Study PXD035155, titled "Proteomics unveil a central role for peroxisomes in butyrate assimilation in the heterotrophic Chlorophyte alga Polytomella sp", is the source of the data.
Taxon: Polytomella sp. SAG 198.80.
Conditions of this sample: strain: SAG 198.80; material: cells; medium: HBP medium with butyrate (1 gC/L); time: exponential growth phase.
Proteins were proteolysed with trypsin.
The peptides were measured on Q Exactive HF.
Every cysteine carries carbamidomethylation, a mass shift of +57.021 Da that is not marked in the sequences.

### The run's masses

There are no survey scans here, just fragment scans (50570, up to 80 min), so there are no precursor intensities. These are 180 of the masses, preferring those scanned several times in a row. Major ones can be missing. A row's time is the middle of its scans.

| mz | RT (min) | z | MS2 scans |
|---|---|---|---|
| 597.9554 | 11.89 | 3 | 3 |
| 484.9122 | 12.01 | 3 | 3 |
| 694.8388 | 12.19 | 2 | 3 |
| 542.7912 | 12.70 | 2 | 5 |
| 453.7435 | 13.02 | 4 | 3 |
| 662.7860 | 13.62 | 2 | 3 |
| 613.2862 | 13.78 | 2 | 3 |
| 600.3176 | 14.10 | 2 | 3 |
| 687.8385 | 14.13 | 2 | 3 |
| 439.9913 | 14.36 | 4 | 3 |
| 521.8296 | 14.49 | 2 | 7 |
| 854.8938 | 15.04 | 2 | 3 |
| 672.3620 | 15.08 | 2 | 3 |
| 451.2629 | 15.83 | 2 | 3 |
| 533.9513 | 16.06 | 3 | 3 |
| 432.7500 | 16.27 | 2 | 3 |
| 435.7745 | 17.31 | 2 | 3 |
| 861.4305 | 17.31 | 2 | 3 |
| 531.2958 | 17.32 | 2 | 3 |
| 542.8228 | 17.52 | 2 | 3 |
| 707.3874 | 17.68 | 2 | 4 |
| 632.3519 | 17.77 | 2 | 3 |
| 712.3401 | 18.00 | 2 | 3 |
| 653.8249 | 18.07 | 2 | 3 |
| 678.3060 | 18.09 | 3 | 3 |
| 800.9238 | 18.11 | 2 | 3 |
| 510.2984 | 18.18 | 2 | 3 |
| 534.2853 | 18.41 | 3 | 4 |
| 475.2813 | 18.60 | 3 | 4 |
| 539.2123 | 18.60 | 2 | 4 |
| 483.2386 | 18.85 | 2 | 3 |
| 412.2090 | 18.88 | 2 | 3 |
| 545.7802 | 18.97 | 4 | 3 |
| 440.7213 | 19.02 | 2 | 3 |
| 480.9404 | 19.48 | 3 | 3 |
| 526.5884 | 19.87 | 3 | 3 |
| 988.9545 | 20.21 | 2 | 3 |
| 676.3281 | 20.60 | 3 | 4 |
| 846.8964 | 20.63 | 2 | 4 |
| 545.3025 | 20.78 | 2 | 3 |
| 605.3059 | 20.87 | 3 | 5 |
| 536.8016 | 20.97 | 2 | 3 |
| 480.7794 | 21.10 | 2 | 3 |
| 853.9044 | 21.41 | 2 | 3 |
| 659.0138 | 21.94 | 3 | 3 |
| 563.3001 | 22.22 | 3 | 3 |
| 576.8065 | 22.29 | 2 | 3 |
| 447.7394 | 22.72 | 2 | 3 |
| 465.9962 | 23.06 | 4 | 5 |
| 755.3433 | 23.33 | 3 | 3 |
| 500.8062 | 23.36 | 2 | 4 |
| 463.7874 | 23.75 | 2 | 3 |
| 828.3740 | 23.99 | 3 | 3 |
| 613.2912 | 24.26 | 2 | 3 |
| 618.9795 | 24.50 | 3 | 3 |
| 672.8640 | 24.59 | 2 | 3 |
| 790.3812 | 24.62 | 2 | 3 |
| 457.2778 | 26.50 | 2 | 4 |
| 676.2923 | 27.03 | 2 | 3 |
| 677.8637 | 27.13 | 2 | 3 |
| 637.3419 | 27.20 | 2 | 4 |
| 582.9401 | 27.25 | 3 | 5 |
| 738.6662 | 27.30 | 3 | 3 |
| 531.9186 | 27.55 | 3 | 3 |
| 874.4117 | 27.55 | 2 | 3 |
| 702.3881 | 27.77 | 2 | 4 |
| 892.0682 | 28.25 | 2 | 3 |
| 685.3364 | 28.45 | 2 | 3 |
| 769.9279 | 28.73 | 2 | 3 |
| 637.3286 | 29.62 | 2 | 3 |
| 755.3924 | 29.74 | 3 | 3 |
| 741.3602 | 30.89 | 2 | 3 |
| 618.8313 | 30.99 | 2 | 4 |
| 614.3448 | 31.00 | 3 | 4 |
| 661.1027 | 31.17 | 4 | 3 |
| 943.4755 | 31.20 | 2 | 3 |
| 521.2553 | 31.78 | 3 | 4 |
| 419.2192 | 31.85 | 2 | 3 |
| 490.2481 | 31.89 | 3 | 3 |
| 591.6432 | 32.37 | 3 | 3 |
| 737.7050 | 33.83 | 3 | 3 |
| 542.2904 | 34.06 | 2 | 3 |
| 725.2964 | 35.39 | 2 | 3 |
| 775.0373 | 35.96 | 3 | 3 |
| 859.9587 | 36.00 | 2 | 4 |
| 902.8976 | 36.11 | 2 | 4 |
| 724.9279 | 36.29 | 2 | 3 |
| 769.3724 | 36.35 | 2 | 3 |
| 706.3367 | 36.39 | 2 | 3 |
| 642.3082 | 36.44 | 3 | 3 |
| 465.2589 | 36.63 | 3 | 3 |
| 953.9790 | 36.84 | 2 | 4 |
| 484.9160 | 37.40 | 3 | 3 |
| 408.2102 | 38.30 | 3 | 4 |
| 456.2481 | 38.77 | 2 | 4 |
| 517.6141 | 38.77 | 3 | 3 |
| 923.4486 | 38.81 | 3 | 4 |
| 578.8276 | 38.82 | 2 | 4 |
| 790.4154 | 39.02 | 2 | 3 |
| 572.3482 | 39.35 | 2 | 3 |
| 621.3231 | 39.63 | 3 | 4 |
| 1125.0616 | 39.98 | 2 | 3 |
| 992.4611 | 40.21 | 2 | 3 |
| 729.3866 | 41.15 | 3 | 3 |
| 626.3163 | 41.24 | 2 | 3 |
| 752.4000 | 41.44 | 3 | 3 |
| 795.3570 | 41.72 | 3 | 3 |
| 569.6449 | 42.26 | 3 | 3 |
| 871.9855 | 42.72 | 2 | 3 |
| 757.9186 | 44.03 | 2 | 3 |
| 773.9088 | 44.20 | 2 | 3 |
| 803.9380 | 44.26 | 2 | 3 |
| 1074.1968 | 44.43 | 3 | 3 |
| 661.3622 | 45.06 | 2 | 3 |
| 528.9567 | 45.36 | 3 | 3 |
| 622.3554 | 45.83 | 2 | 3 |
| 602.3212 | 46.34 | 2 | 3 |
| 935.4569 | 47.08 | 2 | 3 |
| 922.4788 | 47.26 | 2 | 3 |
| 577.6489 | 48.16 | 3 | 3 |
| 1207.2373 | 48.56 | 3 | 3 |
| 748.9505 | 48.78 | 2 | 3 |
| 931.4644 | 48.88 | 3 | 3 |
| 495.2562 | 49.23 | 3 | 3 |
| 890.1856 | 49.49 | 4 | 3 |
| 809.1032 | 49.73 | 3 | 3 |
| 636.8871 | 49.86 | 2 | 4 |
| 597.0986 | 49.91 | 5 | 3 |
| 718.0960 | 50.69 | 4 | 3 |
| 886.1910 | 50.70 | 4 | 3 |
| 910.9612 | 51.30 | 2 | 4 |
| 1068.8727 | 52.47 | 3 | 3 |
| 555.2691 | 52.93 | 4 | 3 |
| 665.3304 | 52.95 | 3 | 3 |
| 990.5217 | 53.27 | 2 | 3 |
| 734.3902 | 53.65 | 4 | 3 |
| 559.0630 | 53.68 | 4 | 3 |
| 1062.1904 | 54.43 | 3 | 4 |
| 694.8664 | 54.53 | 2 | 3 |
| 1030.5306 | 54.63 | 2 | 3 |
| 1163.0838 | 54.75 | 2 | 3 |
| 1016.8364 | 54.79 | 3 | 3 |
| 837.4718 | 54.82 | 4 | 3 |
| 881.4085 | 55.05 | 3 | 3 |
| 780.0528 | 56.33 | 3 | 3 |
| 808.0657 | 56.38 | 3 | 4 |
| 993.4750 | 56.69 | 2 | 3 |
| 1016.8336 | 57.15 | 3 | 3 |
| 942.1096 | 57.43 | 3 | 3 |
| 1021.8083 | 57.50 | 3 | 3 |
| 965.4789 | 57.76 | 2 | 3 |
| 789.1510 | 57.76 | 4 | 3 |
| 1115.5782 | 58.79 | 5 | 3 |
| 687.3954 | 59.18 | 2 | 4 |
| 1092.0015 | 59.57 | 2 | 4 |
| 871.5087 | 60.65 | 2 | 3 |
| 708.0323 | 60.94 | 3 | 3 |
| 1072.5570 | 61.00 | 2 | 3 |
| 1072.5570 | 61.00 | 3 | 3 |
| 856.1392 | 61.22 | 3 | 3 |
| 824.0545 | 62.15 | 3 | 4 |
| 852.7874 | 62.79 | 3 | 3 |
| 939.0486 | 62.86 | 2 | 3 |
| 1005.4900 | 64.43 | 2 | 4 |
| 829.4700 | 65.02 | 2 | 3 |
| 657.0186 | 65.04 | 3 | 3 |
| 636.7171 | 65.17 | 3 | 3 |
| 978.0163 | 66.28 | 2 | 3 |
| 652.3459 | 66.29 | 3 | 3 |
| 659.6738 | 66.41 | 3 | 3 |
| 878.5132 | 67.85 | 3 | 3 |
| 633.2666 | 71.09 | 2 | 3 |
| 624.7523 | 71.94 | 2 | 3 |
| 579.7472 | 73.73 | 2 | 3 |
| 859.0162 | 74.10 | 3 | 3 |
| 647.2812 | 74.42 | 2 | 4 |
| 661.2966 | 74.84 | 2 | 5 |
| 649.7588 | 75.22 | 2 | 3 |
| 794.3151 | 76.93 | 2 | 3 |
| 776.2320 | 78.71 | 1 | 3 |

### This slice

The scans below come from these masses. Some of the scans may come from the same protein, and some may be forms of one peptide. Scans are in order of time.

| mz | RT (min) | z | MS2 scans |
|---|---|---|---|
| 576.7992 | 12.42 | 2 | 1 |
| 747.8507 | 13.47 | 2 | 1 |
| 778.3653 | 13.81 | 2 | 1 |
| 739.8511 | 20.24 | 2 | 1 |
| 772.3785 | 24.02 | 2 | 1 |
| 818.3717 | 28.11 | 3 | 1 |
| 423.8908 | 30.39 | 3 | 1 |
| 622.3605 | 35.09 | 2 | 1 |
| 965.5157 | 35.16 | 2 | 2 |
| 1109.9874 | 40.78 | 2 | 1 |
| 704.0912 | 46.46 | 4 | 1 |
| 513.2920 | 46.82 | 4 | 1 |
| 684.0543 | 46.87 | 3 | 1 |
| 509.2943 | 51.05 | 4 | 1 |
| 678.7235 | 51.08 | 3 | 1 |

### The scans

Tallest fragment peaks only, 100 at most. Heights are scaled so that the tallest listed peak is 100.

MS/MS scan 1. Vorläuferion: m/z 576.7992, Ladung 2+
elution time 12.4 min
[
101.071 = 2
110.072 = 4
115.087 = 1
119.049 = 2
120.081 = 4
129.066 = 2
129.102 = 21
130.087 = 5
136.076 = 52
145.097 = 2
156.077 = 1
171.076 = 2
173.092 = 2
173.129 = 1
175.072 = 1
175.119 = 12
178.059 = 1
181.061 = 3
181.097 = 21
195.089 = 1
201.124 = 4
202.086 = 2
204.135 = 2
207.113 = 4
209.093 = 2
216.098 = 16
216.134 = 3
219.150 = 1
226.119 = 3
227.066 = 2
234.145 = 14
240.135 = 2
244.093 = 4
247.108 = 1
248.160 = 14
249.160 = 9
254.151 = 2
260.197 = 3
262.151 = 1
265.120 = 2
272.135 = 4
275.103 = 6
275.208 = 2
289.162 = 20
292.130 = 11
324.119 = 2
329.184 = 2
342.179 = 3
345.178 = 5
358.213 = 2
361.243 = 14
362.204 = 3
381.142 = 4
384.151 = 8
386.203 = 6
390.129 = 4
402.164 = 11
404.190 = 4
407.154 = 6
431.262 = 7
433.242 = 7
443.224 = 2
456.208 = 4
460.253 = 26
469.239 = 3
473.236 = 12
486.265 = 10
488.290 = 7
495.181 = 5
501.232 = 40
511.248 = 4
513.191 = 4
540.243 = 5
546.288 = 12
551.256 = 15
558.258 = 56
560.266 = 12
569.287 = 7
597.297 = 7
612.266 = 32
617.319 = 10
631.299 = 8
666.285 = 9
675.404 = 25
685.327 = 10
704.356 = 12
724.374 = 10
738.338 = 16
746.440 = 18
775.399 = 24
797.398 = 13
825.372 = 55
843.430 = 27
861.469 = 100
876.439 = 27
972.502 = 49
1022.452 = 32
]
Sequences that fit:
1. LYTASADGNLK	near certain
Source protein: Eukaryotic translation initiation factor 3 subunit I (PPAR00522_LOCUS12993, A0A7S0V0Y0, Polytomella parva)
Ion assignments:
260.197: y2
431.262: y4
546.288: y5
617.319: y6
704.356: y7
775.399: y8
876.439: y9
129.102: y1-H2O
130.087: y1-NH3
511.248: y10-H2O^2
249.160: a2
136.076: Imm-Y

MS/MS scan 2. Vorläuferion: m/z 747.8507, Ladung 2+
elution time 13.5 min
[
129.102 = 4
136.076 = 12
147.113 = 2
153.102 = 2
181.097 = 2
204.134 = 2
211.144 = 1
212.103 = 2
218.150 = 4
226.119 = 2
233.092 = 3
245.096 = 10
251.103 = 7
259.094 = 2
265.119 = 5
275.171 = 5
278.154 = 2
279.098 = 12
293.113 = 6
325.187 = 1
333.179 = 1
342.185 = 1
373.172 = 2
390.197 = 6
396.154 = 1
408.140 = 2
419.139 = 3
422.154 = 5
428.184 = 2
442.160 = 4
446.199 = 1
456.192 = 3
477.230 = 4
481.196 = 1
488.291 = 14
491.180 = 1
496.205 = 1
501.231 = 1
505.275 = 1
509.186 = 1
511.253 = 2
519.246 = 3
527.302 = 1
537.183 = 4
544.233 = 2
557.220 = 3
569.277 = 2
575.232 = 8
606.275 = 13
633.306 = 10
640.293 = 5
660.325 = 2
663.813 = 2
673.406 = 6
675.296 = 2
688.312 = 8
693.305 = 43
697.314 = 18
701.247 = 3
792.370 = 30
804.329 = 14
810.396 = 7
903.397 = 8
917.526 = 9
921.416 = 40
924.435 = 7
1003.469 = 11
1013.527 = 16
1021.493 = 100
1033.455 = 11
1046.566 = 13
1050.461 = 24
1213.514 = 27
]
Sequences that fit:
1. GTAPM(+15.99)PNIGYGSN(+0.98)AK	very likely
Source protein: 60S ribosomal protein L32 (PPAR00522_LOCUS6170, A0A7S0UUS7, Polytomella parva)
Ion assignments:
147.113: y1
218.150: y2
333.179: y3
477.230: y5
640.293: y6
697.314: y7
810.396: y8
924.435: y9
1021.493: y10
511.253: y10^2
633.306: y12^2
129.102: y1-H2O
1003.469: y10-H2O
212.103: b3-H2O
456.192: b5-H2O
325.187: int. PNI
569.277: int. PM(+15.99)PNI
136.076: Imm-Y

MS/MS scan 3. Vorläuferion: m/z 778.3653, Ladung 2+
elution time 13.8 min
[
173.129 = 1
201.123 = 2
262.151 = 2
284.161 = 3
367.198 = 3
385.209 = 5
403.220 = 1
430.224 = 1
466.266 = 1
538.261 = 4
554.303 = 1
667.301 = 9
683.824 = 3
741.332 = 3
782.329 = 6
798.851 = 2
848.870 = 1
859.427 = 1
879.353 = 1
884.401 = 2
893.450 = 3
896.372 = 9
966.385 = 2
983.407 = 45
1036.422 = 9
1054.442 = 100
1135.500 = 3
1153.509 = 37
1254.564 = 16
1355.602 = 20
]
Sequences that fit:
1. VTTTVASNDEFESR	near certain
Source protein: Eukaryotic translation initiation factor 3 subunit I (PPAR00522_LOCUS12993, A0A7S0V0Y0, Polytomella parva)
Ion assignments:
262.151: y2
538.261: y4
667.301: y5
782.329: y6
896.372: y7
983.407: y8
1054.442: y9
1153.509: y10
1254.564: y11
1355.602: y12
201.123: b2
403.220: b4
879.353: y7-NH3
966.385: y8-NH3
1036.422: y9-H2O
1135.500: y10-H2O
284.161: b3-H2O
385.209: b4-H2O
173.129: a2

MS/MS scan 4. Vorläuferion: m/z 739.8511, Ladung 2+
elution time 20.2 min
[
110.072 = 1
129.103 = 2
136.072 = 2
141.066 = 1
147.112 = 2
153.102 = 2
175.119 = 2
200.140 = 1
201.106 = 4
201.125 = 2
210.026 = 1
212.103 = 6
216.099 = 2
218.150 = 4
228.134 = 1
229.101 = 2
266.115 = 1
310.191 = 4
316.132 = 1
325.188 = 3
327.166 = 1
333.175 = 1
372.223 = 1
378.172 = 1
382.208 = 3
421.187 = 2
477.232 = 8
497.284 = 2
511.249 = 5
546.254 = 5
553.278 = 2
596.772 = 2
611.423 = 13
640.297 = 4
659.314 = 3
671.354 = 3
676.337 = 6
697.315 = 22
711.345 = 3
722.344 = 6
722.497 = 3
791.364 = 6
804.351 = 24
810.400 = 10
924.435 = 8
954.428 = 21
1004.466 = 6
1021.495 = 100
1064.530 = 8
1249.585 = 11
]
Compared with scan 2, this peptide measures about 16.00 Da lighter. The peaks in common include that scan's y3, y5, y6, y7, y8, y9, y10 and y10^2.
Sequences that fit:
1. GTAPMPNIGYGSN(+0.98)AK	near certain
Source protein: 60S ribosomal protein L32 (PPAR00522_LOCUS6170, A0A7S0UUS7, Polytomella parva)
Ion assignments:
147.112: y1
218.150: y2
333.175: y3
477.232: y5
640.297: y6
697.315: y7
810.400: y8
924.435: y9
1021.495: y10
511.249: y10^2
1249.585: y12
711.345: y14^2
327.166: b4
129.103: y1-H2O
200.140: y2-H2O
201.125: y2-NH3
1004.466: y10-NH3
141.066: b2-H2O
212.103: b3-H2O
201.106: int. PM-CO
228.134: int. NI
229.101: int. PM
325.188: int. PNI
382.208: int. PNIG
553.278: int. PMPNI

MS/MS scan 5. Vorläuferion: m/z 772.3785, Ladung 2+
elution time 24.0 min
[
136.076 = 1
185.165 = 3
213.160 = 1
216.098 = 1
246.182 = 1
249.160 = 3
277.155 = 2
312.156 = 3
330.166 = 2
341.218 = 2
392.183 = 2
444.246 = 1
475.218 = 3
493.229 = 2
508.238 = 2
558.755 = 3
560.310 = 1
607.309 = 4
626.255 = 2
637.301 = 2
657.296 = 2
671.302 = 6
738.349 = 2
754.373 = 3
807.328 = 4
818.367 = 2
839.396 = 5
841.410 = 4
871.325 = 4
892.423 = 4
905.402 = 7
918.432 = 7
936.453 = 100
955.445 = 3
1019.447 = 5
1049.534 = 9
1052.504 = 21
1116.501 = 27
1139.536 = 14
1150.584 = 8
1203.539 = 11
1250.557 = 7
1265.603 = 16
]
Sequences that fit:
1. LVQSPNSFYM(+15.99)DVK	near certain
Source protein: 40S ribosomal protein S27 (PPAR00522_LOCUS13828, A0A7S0V6I5, Polytomella parva)
Ion assignments:
246.182: y2
508.238: y4
671.302: y5
818.367: y6
905.402: y7
1019.447: y8
1116.501: y9
558.755: y9^2
1203.539: y10
213.160: b2
341.218: b3
444.246: y4-CH4SO
607.309: y5-CH4SO
754.373: y6-CH4SO
841.410: y7-CH4SO
955.445: y8-CH4SO
1052.504: y9-CH4SO
1139.536: y10-CH4SO
657.296: y11-H2O^2
185.165: a2
136.076: Imm-Y

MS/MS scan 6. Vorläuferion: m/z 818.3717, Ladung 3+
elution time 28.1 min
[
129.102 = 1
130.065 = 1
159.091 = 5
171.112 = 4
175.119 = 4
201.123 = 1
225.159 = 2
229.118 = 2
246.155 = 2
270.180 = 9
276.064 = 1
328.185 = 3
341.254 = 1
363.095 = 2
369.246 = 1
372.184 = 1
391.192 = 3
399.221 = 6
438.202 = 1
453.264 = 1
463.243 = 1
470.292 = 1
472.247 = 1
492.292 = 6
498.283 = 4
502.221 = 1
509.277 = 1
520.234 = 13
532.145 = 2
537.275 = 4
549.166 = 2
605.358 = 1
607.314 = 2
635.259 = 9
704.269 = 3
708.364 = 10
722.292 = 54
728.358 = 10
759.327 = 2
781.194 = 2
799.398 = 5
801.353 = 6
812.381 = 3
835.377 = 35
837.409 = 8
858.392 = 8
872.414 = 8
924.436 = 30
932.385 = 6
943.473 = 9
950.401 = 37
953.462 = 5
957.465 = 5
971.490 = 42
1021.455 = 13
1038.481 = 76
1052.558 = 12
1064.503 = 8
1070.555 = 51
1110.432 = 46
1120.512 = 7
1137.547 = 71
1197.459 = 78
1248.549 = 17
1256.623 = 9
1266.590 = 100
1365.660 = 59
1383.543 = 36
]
Sequences that fit:
1. IGTYVGHSGVVWSCDISDESER	near certain
Source protein: Eukaryotic translation initiation factor 3 subunit I (PPAR00522_LOCUS12993, A0A7S0V0Y0, Polytomella parva)
Ion assignments:
175.119: y1
391.192: y3
520.234: y4
635.259: y5
722.292: y6
835.377: y7
950.401: y8
1110.432: y9
1197.459: y10
1383.543: y11
171.112: b2
872.414: b9
971.490: b10
1070.555: b11
502.221: y4-H2O
932.385: y8-H2O
1052.558: b11-H2O
201.123: int. IS
229.118: int. DI
276.064: int. CD
363.095: int. SCD
159.091: Imm-W

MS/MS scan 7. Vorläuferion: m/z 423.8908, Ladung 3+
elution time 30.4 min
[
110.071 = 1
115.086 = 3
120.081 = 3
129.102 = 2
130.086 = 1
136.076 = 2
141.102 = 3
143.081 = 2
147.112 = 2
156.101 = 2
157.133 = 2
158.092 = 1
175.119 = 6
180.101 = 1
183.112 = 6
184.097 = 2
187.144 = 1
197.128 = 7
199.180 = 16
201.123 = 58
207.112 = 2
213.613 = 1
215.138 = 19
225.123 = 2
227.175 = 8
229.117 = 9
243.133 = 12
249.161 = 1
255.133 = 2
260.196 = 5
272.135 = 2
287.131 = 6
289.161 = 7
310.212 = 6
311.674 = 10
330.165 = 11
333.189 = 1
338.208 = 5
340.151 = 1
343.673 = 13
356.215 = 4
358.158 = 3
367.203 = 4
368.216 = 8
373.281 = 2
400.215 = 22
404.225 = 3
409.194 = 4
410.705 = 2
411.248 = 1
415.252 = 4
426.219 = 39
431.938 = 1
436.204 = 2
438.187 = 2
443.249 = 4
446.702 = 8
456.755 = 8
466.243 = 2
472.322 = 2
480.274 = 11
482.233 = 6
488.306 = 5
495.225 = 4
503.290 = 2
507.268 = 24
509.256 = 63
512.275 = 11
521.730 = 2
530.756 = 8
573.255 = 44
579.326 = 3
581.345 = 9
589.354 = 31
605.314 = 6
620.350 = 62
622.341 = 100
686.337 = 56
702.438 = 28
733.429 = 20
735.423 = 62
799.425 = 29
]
Sequences that fit:
1. DLELLLM(+15.99)HNR	near certain
Source protein: 60S ribosomal protein L32 (PPAR00522_LOCUS6170, A0A7S0UUS7, Polytomella parva)
Ion assignments:
175.119: y1
289.161: y2
426.219: y3
213.613: y3^2
573.255: y4
287.131: y4^2
686.337: y5
343.673: y5^2
799.425: y6
400.215: y6^2
456.755: y7^2
229.117: b2
358.158: b3
158.092: y1-NH3
272.135: y2-NH3
409.194: y3-NH3
509.256: y4-CH4SO
255.133: y4-CH4SO^2
622.341: y5-CH4SO
311.674: y5-CH4SO^2
735.423: y6-CH4SO
368.216: y6-CH4SO^2
512.275: y8-H2O^2
340.151: b3-H2O
201.123: a2
330.165: a3
338.208: int. LEL-H2O
356.215: int. LEL
110.071: Imm-H

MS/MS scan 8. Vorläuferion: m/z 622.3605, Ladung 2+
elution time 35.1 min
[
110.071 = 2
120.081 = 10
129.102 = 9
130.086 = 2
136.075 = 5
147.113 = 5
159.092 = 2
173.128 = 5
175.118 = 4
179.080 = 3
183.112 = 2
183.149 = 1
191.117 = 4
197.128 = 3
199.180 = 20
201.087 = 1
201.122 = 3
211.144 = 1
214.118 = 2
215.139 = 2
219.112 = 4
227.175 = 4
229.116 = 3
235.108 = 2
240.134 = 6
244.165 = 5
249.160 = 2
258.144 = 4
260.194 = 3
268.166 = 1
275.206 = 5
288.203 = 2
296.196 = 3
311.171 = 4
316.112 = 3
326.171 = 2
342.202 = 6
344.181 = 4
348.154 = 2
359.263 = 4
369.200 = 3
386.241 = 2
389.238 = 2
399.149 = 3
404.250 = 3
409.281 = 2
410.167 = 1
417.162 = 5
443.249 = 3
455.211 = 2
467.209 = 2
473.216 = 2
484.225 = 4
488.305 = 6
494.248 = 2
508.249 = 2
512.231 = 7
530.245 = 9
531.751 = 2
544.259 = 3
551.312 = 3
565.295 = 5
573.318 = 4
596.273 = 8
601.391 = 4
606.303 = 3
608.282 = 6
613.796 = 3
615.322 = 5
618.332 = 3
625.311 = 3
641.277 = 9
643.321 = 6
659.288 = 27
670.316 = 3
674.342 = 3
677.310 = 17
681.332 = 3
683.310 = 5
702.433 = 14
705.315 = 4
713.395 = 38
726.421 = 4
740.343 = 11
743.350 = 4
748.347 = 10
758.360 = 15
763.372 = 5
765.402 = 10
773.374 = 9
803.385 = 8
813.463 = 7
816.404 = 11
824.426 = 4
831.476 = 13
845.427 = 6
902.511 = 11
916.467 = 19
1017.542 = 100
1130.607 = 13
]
Sequences that fit:
1. IIDAETLEVIK	near certain
Source protein: Eukaryotic translation initiation factor 3 subunit I (PPAR00522_LOCUS12993, A0A7S0V0Y0, Polytomella parva)
Ion assignments:
147.113: y1
260.194: y2
359.263: y3
488.305: y4
601.391: y5
702.433: y6
831.476: y7
902.511: y8
1017.542: y9
1130.607: y10
227.175: b2
342.202: b3
643.321: b6
129.102: y1-H2O
130.086: y1-NH3
813.463: y7-H2O
443.249: y8-NH3^2
625.311: b6-H2O
199.180: a2
316.112: int. DAE
326.171: int. ETL-H2O
344.181: int. ETL
417.162: int. DAET

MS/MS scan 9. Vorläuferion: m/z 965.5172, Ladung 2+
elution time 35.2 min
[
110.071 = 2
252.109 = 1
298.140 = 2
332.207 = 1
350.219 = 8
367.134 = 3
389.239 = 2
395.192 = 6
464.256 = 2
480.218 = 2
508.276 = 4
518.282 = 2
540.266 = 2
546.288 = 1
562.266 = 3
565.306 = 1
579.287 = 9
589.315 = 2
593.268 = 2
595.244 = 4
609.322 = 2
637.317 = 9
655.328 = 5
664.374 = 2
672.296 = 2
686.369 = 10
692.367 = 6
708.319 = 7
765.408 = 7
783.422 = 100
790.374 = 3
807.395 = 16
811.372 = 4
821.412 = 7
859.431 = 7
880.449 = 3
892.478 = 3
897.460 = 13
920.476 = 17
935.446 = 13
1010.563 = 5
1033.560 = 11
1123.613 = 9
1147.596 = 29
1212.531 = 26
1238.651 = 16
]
Sequences that fit:
1. VLHNDIDLLNPPAELEK	near certain
Source protein: 40S ribosomal protein S27 (PPAR00522_LOCUS13828, A0A7S0V6I5, Polytomella parva)
Ion assignments:
389.239: y3
518.282: y4
589.315: y5
686.369: y6
783.422: y7
897.460: y8
1010.563: y9
1123.613: y10
1238.651: y11
859.431: y15^2
350.219: b3
464.256: b4
579.287: b5
692.367: b6
807.395: b7
920.476: b8
1033.560: b9
1147.596: b10
892.478: b16^2
765.408: y7-H2O
880.449: y8-NH3
332.207: b3-H2O
562.266: b5-NH3
790.374: b7-NH3
508.276: b9-H2O^2
565.306: b10-H2O^2
664.374: a6
252.109: int. HN
298.140: int. PAE
367.134: int. HND
395.192: int. PPAE
480.218: int. LHND
540.266: int. PAELE
637.317: int. PPAELE
110.071: Imm-H

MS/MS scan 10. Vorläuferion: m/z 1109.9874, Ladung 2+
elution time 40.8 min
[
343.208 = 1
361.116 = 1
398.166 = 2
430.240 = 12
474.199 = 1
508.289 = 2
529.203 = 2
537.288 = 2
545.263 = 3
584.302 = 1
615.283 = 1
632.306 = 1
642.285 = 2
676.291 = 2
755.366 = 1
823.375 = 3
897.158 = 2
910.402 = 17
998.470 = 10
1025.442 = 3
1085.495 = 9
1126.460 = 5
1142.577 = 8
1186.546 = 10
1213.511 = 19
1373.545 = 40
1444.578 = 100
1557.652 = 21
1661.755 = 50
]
Sequences that fit:
1. LSVGGDMIACSTDSFMDSPAR at M+2	near certain
Source protein: Eukaryotic translation initiation factor 3 subunit I (PPAR00522_LOCUS12993, A0A7S0V0Y0, Polytomella parva)
Ion assignments:
343.208: y3
430.240: y4
545.263: y5
823.375: y7
910.402: y8
1025.442: y9
1213.511: y11
1373.545: y12
1444.578: y13
1557.652: y14
642.285: b7-H2O
755.366: b8-H2O
361.116: int. GGDM

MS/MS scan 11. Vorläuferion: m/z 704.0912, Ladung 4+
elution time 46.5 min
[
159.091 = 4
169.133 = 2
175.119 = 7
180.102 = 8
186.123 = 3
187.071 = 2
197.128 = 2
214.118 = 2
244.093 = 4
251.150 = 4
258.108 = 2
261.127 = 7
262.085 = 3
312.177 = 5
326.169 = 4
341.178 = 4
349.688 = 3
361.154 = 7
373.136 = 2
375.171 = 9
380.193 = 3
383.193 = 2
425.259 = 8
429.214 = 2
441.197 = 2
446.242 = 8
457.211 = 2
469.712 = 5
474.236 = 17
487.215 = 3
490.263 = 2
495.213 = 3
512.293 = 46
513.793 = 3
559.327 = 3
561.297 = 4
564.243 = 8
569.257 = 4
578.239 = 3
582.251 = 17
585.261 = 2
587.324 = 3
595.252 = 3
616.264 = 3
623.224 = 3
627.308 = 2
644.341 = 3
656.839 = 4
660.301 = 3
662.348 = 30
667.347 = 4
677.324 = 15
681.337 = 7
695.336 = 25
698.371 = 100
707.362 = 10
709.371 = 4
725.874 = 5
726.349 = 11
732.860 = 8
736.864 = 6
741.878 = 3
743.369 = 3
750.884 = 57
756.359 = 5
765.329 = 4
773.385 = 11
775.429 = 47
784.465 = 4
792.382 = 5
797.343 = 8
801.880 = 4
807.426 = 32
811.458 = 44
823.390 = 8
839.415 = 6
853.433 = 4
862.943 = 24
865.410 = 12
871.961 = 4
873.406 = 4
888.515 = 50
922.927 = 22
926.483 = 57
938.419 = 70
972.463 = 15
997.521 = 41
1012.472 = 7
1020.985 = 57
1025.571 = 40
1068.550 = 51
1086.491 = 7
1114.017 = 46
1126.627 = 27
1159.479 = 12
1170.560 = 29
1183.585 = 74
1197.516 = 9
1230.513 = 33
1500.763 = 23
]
Sequences that fit:
1. IHEDSIQDMQISTDATHLITASLDR at M+3	likely
2. IHEDSIQDMQ(+0.98)ISTDATHLITASLDR at M+2	long shot
Source protein: Eukaryotic translation initiation factor 3 subunit I (PPAR00522_LOCUS12993, A0A7S0V0Y0, Polytomella parva)
Ion assignments for the first candidate:
175.119: y1
490.263: y4
561.297: y5
662.348: y6
775.429: y7
888.515: y8
1025.571: y9
1126.627: y10
656.839: y12^2
707.362: y13^2
1500.763: y14
750.884: y14^2
807.426: y15^2
251.150: b2
380.193: b3
495.213: b4
582.251: b5
695.336: b6
823.390: b7
938.419: b8
469.712: b8^2
1197.516: b10
644.341: y6-H2O
698.371: y13-H2O^2
741.878: y14-H2O^2
862.943: y16-NH3^2
564.243: b5-H2O
677.324: b6-H2O
187.071: int. DA
244.093: int. QD

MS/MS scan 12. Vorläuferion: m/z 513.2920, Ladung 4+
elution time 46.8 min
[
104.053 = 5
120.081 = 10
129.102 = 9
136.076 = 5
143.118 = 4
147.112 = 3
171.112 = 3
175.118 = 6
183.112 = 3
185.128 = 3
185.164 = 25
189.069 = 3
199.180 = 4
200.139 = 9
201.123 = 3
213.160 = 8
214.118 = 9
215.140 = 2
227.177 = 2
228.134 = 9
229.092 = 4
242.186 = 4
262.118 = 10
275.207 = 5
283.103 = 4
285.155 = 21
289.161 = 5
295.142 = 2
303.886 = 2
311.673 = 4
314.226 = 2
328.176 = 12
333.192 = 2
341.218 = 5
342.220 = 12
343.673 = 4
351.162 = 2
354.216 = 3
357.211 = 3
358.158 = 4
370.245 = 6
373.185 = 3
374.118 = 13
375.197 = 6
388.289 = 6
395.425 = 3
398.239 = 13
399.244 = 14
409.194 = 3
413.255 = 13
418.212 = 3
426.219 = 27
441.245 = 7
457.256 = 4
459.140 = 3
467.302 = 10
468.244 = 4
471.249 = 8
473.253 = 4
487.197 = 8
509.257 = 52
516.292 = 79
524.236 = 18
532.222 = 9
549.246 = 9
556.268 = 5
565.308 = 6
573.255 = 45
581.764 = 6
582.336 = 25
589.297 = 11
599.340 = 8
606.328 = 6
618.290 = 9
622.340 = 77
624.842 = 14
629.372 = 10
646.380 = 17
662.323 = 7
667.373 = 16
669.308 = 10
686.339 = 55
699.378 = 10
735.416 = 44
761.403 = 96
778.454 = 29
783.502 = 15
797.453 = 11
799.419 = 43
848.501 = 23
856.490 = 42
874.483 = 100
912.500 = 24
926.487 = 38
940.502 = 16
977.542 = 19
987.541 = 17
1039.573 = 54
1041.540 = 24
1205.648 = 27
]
Compared with scan 7, this peptide measures about 780.49 Da heavier. Recurring here: scan 7's y1, y2, y3, y4, y5, y5^2 and y6.
Sequences that fit:
1. VLVNNLKDLELLLM(+15.99)HNR	near certain
Source protein: 60S ribosomal protein L32 (PPAR00522_LOCUS6170, A0A7S0UUS7, Polytomella parva)
Ion assignments:
175.118: y1
289.161: y2
426.219: y3
573.255: y4
686.339: y5
343.673: y5^2
799.419: y6
912.500: y7
1041.540: y8
699.378: y11^2
213.160: b2
409.194: y3-NH3
509.257: y4-CH4SO
622.340: y5-CH4SO
669.308: y5-NH3
311.673: y5-CH4SO^2
185.164: a2
104.053: Imm-M

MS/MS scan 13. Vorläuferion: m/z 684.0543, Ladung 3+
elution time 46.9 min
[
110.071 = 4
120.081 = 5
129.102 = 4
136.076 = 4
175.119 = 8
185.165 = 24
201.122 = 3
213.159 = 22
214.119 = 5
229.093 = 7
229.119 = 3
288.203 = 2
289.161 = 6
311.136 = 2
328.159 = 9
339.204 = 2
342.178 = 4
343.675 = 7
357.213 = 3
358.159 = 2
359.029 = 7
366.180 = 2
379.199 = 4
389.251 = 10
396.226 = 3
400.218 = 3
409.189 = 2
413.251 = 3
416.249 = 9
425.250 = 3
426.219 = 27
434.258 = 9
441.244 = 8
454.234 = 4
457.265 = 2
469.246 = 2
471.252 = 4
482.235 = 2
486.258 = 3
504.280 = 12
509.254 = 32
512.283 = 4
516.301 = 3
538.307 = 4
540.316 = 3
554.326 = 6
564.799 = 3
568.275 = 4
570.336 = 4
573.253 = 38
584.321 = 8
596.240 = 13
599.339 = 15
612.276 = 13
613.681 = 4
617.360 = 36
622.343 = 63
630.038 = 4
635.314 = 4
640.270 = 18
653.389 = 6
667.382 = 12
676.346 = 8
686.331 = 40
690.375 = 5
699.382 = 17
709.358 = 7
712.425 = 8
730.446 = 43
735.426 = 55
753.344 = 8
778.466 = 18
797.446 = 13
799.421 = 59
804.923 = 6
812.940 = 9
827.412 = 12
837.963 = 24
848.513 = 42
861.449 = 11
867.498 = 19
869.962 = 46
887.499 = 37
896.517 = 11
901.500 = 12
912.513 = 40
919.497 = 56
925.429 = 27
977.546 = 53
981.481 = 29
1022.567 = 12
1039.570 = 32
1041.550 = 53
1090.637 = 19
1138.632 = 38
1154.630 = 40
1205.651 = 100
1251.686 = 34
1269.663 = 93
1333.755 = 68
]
The same neutral mass as scan 12, at another charge and at about the same time. Shared peaks include that scan's y3, y4, y5, y5^2, y6, y7, y8 and y11^2.
Sequences that fit:
1. VLVNNLKDLELLLM(+15.99)HNR	near certain
Source protein: 60S ribosomal protein L32 (PPAR00522_LOCUS6170, A0A7S0UUS7, Polytomella parva)
Ion assignments:
175.119: y1
289.161: y2
426.219: y3
573.253: y4
686.331: y5
343.675: y5^2
799.421: y6
400.218: y6^2
912.513: y7
1041.550: y8
1154.630: y9
1269.663: y10
699.382: y11^2
812.940: y13^2
869.962: y14^2
919.497: y15^2
213.159: b2
540.316: b5
653.389: b6
896.517: b8
1138.632: b10
409.189: y3-NH3
509.254: y4-CH4SO
622.343: y5-CH4SO
735.426: y6-CH4SO
848.513: y7-CH4SO
977.546: y8-CH4SO
1090.637: y9-CH4SO
1333.755: y11-CH4SO
667.382: y11-CH4SO^2
690.375: y11-H2O^2
837.963: y14-CH4SO^2
861.449: y14-NH3^2
887.499: y15-CH4SO^2
617.360: b11-H2O^2
730.446: b13-H2O^2
185.165: a2
201.122: int. DL-CO
214.119: int. VN
229.093: int. NN
229.119: int. DL
328.159: int. VNN
342.178: int. NNL
357.213: int. LKD
358.159: int. DLE
441.244: int. LVNN
471.252: int. NLKD
110.071: Imm-H

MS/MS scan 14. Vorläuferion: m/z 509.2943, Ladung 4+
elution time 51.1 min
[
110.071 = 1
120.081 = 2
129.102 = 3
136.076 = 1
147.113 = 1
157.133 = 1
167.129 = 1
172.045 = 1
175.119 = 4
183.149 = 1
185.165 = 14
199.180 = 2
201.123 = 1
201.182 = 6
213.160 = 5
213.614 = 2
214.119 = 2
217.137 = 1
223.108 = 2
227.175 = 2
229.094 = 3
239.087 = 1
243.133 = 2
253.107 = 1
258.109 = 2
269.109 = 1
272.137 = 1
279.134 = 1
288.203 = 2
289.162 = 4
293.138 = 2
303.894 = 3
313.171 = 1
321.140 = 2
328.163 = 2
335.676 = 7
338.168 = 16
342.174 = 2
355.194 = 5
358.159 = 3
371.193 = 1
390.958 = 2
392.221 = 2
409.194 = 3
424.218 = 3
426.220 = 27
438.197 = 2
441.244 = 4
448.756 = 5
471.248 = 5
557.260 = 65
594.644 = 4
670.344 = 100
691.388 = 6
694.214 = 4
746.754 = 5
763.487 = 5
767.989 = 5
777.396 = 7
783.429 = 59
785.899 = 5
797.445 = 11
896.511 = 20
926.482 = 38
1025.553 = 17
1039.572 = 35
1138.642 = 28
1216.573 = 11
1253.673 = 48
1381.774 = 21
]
Relative to scan 12, this peptide measures about 15.99 Da lighter. Recurring here: scan 12's b2, y1, y2 and y3. Moved by the same mass, divided by the ion's charge: scan 12's y4 to 557.260, y5 to 670.344, y5^2 to 335.676, y6 to 783.429, y8 to 1025.553.
Sequences that fit:
1. VLVNNLKDLELLLMHNR	near certain
Source protein: 60S ribosomal protein L32 (PPAR00522_LOCUS6170, A0A7S0UUS7, Polytomella parva)
Ion assignments:
175.119: y1
289.162: y2
426.220: y3
213.614: y3^2
557.260: y4
279.134: y4^2
670.344: y5
335.676: y5^2
783.429: y6
392.221: y6^2
1025.553: y8
1253.673: y10
1381.774: y11
691.388: y11^2
213.160: b2
896.511: b8
1138.642: b10
272.137: y2-NH3
409.194: y3-NH3
763.487: b7-H2O
185.165: a2
199.180: int. LL-CO
214.119: int. VN
227.175: int. LL
229.094: int. NN
243.133: int. LE
328.163: int. VNN
342.174: int. NNL
358.159: int. DLE
441.244: int. LVNN
110.071: Imm-H

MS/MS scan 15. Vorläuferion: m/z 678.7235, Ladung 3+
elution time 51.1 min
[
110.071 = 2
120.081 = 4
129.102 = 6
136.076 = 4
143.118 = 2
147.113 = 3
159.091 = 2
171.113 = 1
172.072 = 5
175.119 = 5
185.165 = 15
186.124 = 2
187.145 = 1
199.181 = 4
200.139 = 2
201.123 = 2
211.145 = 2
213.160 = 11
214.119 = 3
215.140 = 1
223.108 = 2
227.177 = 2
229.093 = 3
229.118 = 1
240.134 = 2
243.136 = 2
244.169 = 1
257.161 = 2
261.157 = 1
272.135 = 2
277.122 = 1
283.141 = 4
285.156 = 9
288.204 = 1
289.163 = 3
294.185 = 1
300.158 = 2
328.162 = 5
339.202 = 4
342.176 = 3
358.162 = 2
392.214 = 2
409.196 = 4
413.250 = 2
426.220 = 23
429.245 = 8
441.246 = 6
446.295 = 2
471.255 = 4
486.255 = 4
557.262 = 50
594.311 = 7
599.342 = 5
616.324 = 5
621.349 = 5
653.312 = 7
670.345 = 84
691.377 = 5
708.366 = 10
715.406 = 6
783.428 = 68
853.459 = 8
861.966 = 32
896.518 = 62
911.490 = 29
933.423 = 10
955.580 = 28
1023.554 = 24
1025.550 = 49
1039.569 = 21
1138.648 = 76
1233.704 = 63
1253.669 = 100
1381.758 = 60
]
Same neutral mass as scan 14, at another charge and at about the same time. Recurring here: that scan's y4, y5, y6, y6^2, y8, y10, y11 and y11^2.
Sequences that fit:
1. VLVNNLKDLELLLMHNR	near certain
Source protein: 60S ribosomal protein L32 (PPAR00522_LOCUS6170, A0A7S0UUS7, Polytomella parva)
Ion assignments:
175.119: y1
289.163: y2
426.220: y3
557.262: y4
670.345: y5
783.428: y6
392.214: y6^2
1025.550: y8
1253.669: y10
1381.758: y11
691.377: y11^2
861.966: y14^2
911.490: y15^2
213.160: b2
896.518: b8
1138.648: b10
272.135: y2-NH3
409.196: y3-NH3
653.312: y5-NH3
853.459: y14-NH3^2
1233.704: b11-H2O
185.165: a2
186.124: int. VN-CO
199.181: int. LL-CO
201.123: int. DL-CO
214.119: int. VN
215.140: int. LE-CO
227.177: int. LL
229.093: int. NN
229.118: int. DL
243.136: int. LE
328.162: int. VNN
342.176: int. NNL
358.162: int. DLE
441.246: int. LVNN
471.255: int. NLKD
486.255: int. KDLE
110.071: Imm-H

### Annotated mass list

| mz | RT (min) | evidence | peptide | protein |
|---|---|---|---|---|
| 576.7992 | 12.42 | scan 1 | LYTASADGNLK | Eukaryotic translation initiation factor 3 subunit I (A0A7S0V0Y0) |
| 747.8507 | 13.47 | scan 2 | GTAPM(+15.99)PNIGYGSN(+0.98)AK | 60S ribosomal protein L32 (A0A7S0UUS7) |
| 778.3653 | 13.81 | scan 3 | VTTTVASNDEFESR | Eukaryotic translation initiation factor 3 subunit I (A0A7S0V0Y0) |
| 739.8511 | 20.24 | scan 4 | GTAPMPNIGYGSN(+0.98)AK | 60S ribosomal protein L32 (A0A7S0UUS7) |
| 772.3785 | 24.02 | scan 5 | LVQSPNSFYM(+15.99)DVK | 40S ribosomal protein S27 (A0A7S0V6I5) |
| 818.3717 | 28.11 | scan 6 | IGTYVGHSGVVWSCDISDESER | Eukaryotic translation initiation factor 3 subunit I (A0A7S0V0Y0) |
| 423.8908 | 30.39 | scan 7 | DLELLLM(+15.99)HNR | 60S ribosomal protein L32 (A0A7S0UUS7) |
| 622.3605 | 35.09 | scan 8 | IIDAETLEVIK | Eukaryotic translation initiation factor 3 subunit I (A0A7S0V0Y0) |
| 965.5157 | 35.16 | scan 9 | VLHNDIDLLNPPAELEK | 40S ribosomal protein S27 (A0A7S0V6I5) |
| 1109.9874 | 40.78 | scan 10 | LSVGGDMIACSTDSFMDSPAR at M+2 | Eukaryotic translation initiation factor 3 subunit I (A0A7S0V0Y0) |
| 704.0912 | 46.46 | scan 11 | IHEDSIQDMQISTDATHLITASLDR at M+3 (uncertain) | Eukaryotic translation initiation factor 3 subunit I (A0A7S0V0Y0) |
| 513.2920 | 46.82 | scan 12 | VLVNNLKDLELLLM(+15.99)HNR | 60S ribosomal protein L32 (A0A7S0UUS7) |
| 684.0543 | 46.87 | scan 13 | VLVNNLKDLELLLM(+15.99)HNR | 60S ribosomal protein L32 (A0A7S0UUS7) |
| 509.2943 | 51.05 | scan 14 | VLVNNLKDLELLLMHNR | 60S ribosomal protein L32 (A0A7S0UUS7) |
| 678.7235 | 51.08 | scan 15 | VLVNNLKDLELLLMHNR | 60S ribosomal protein L32 (A0A7S0UUS7) |

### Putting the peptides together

- Scans 1, 3, 6, 8, 10 and 11: 6 peptides of Eukaryotic translation initiation factor 3 subunit I (PPAR00522_LOCUS12993, A0A7S0V0Y0, Polytomella parva). These scans cover residues 45-77, 101-121, 194-218, 222-232 and 263-276 of its 333 residues.
- Scans 2, 4, 7, 12, 13, 14 and 15: 3 peptides of 60S ribosomal protein L32 (PPAR00522_LOCUS6170, A0A7S0UUS7, Polytomella parva). These scans cover residues 49-63 and 75-91 of its 133 residues.
- Scans 5 and 9: 2 peptides of 40S ribosomal protein S27 (PPAR00522_LOCUS13828, A0A7S0V6I5, Polytomella parva). These scans cover residues 19-35 and 43-55 of its 103 residues.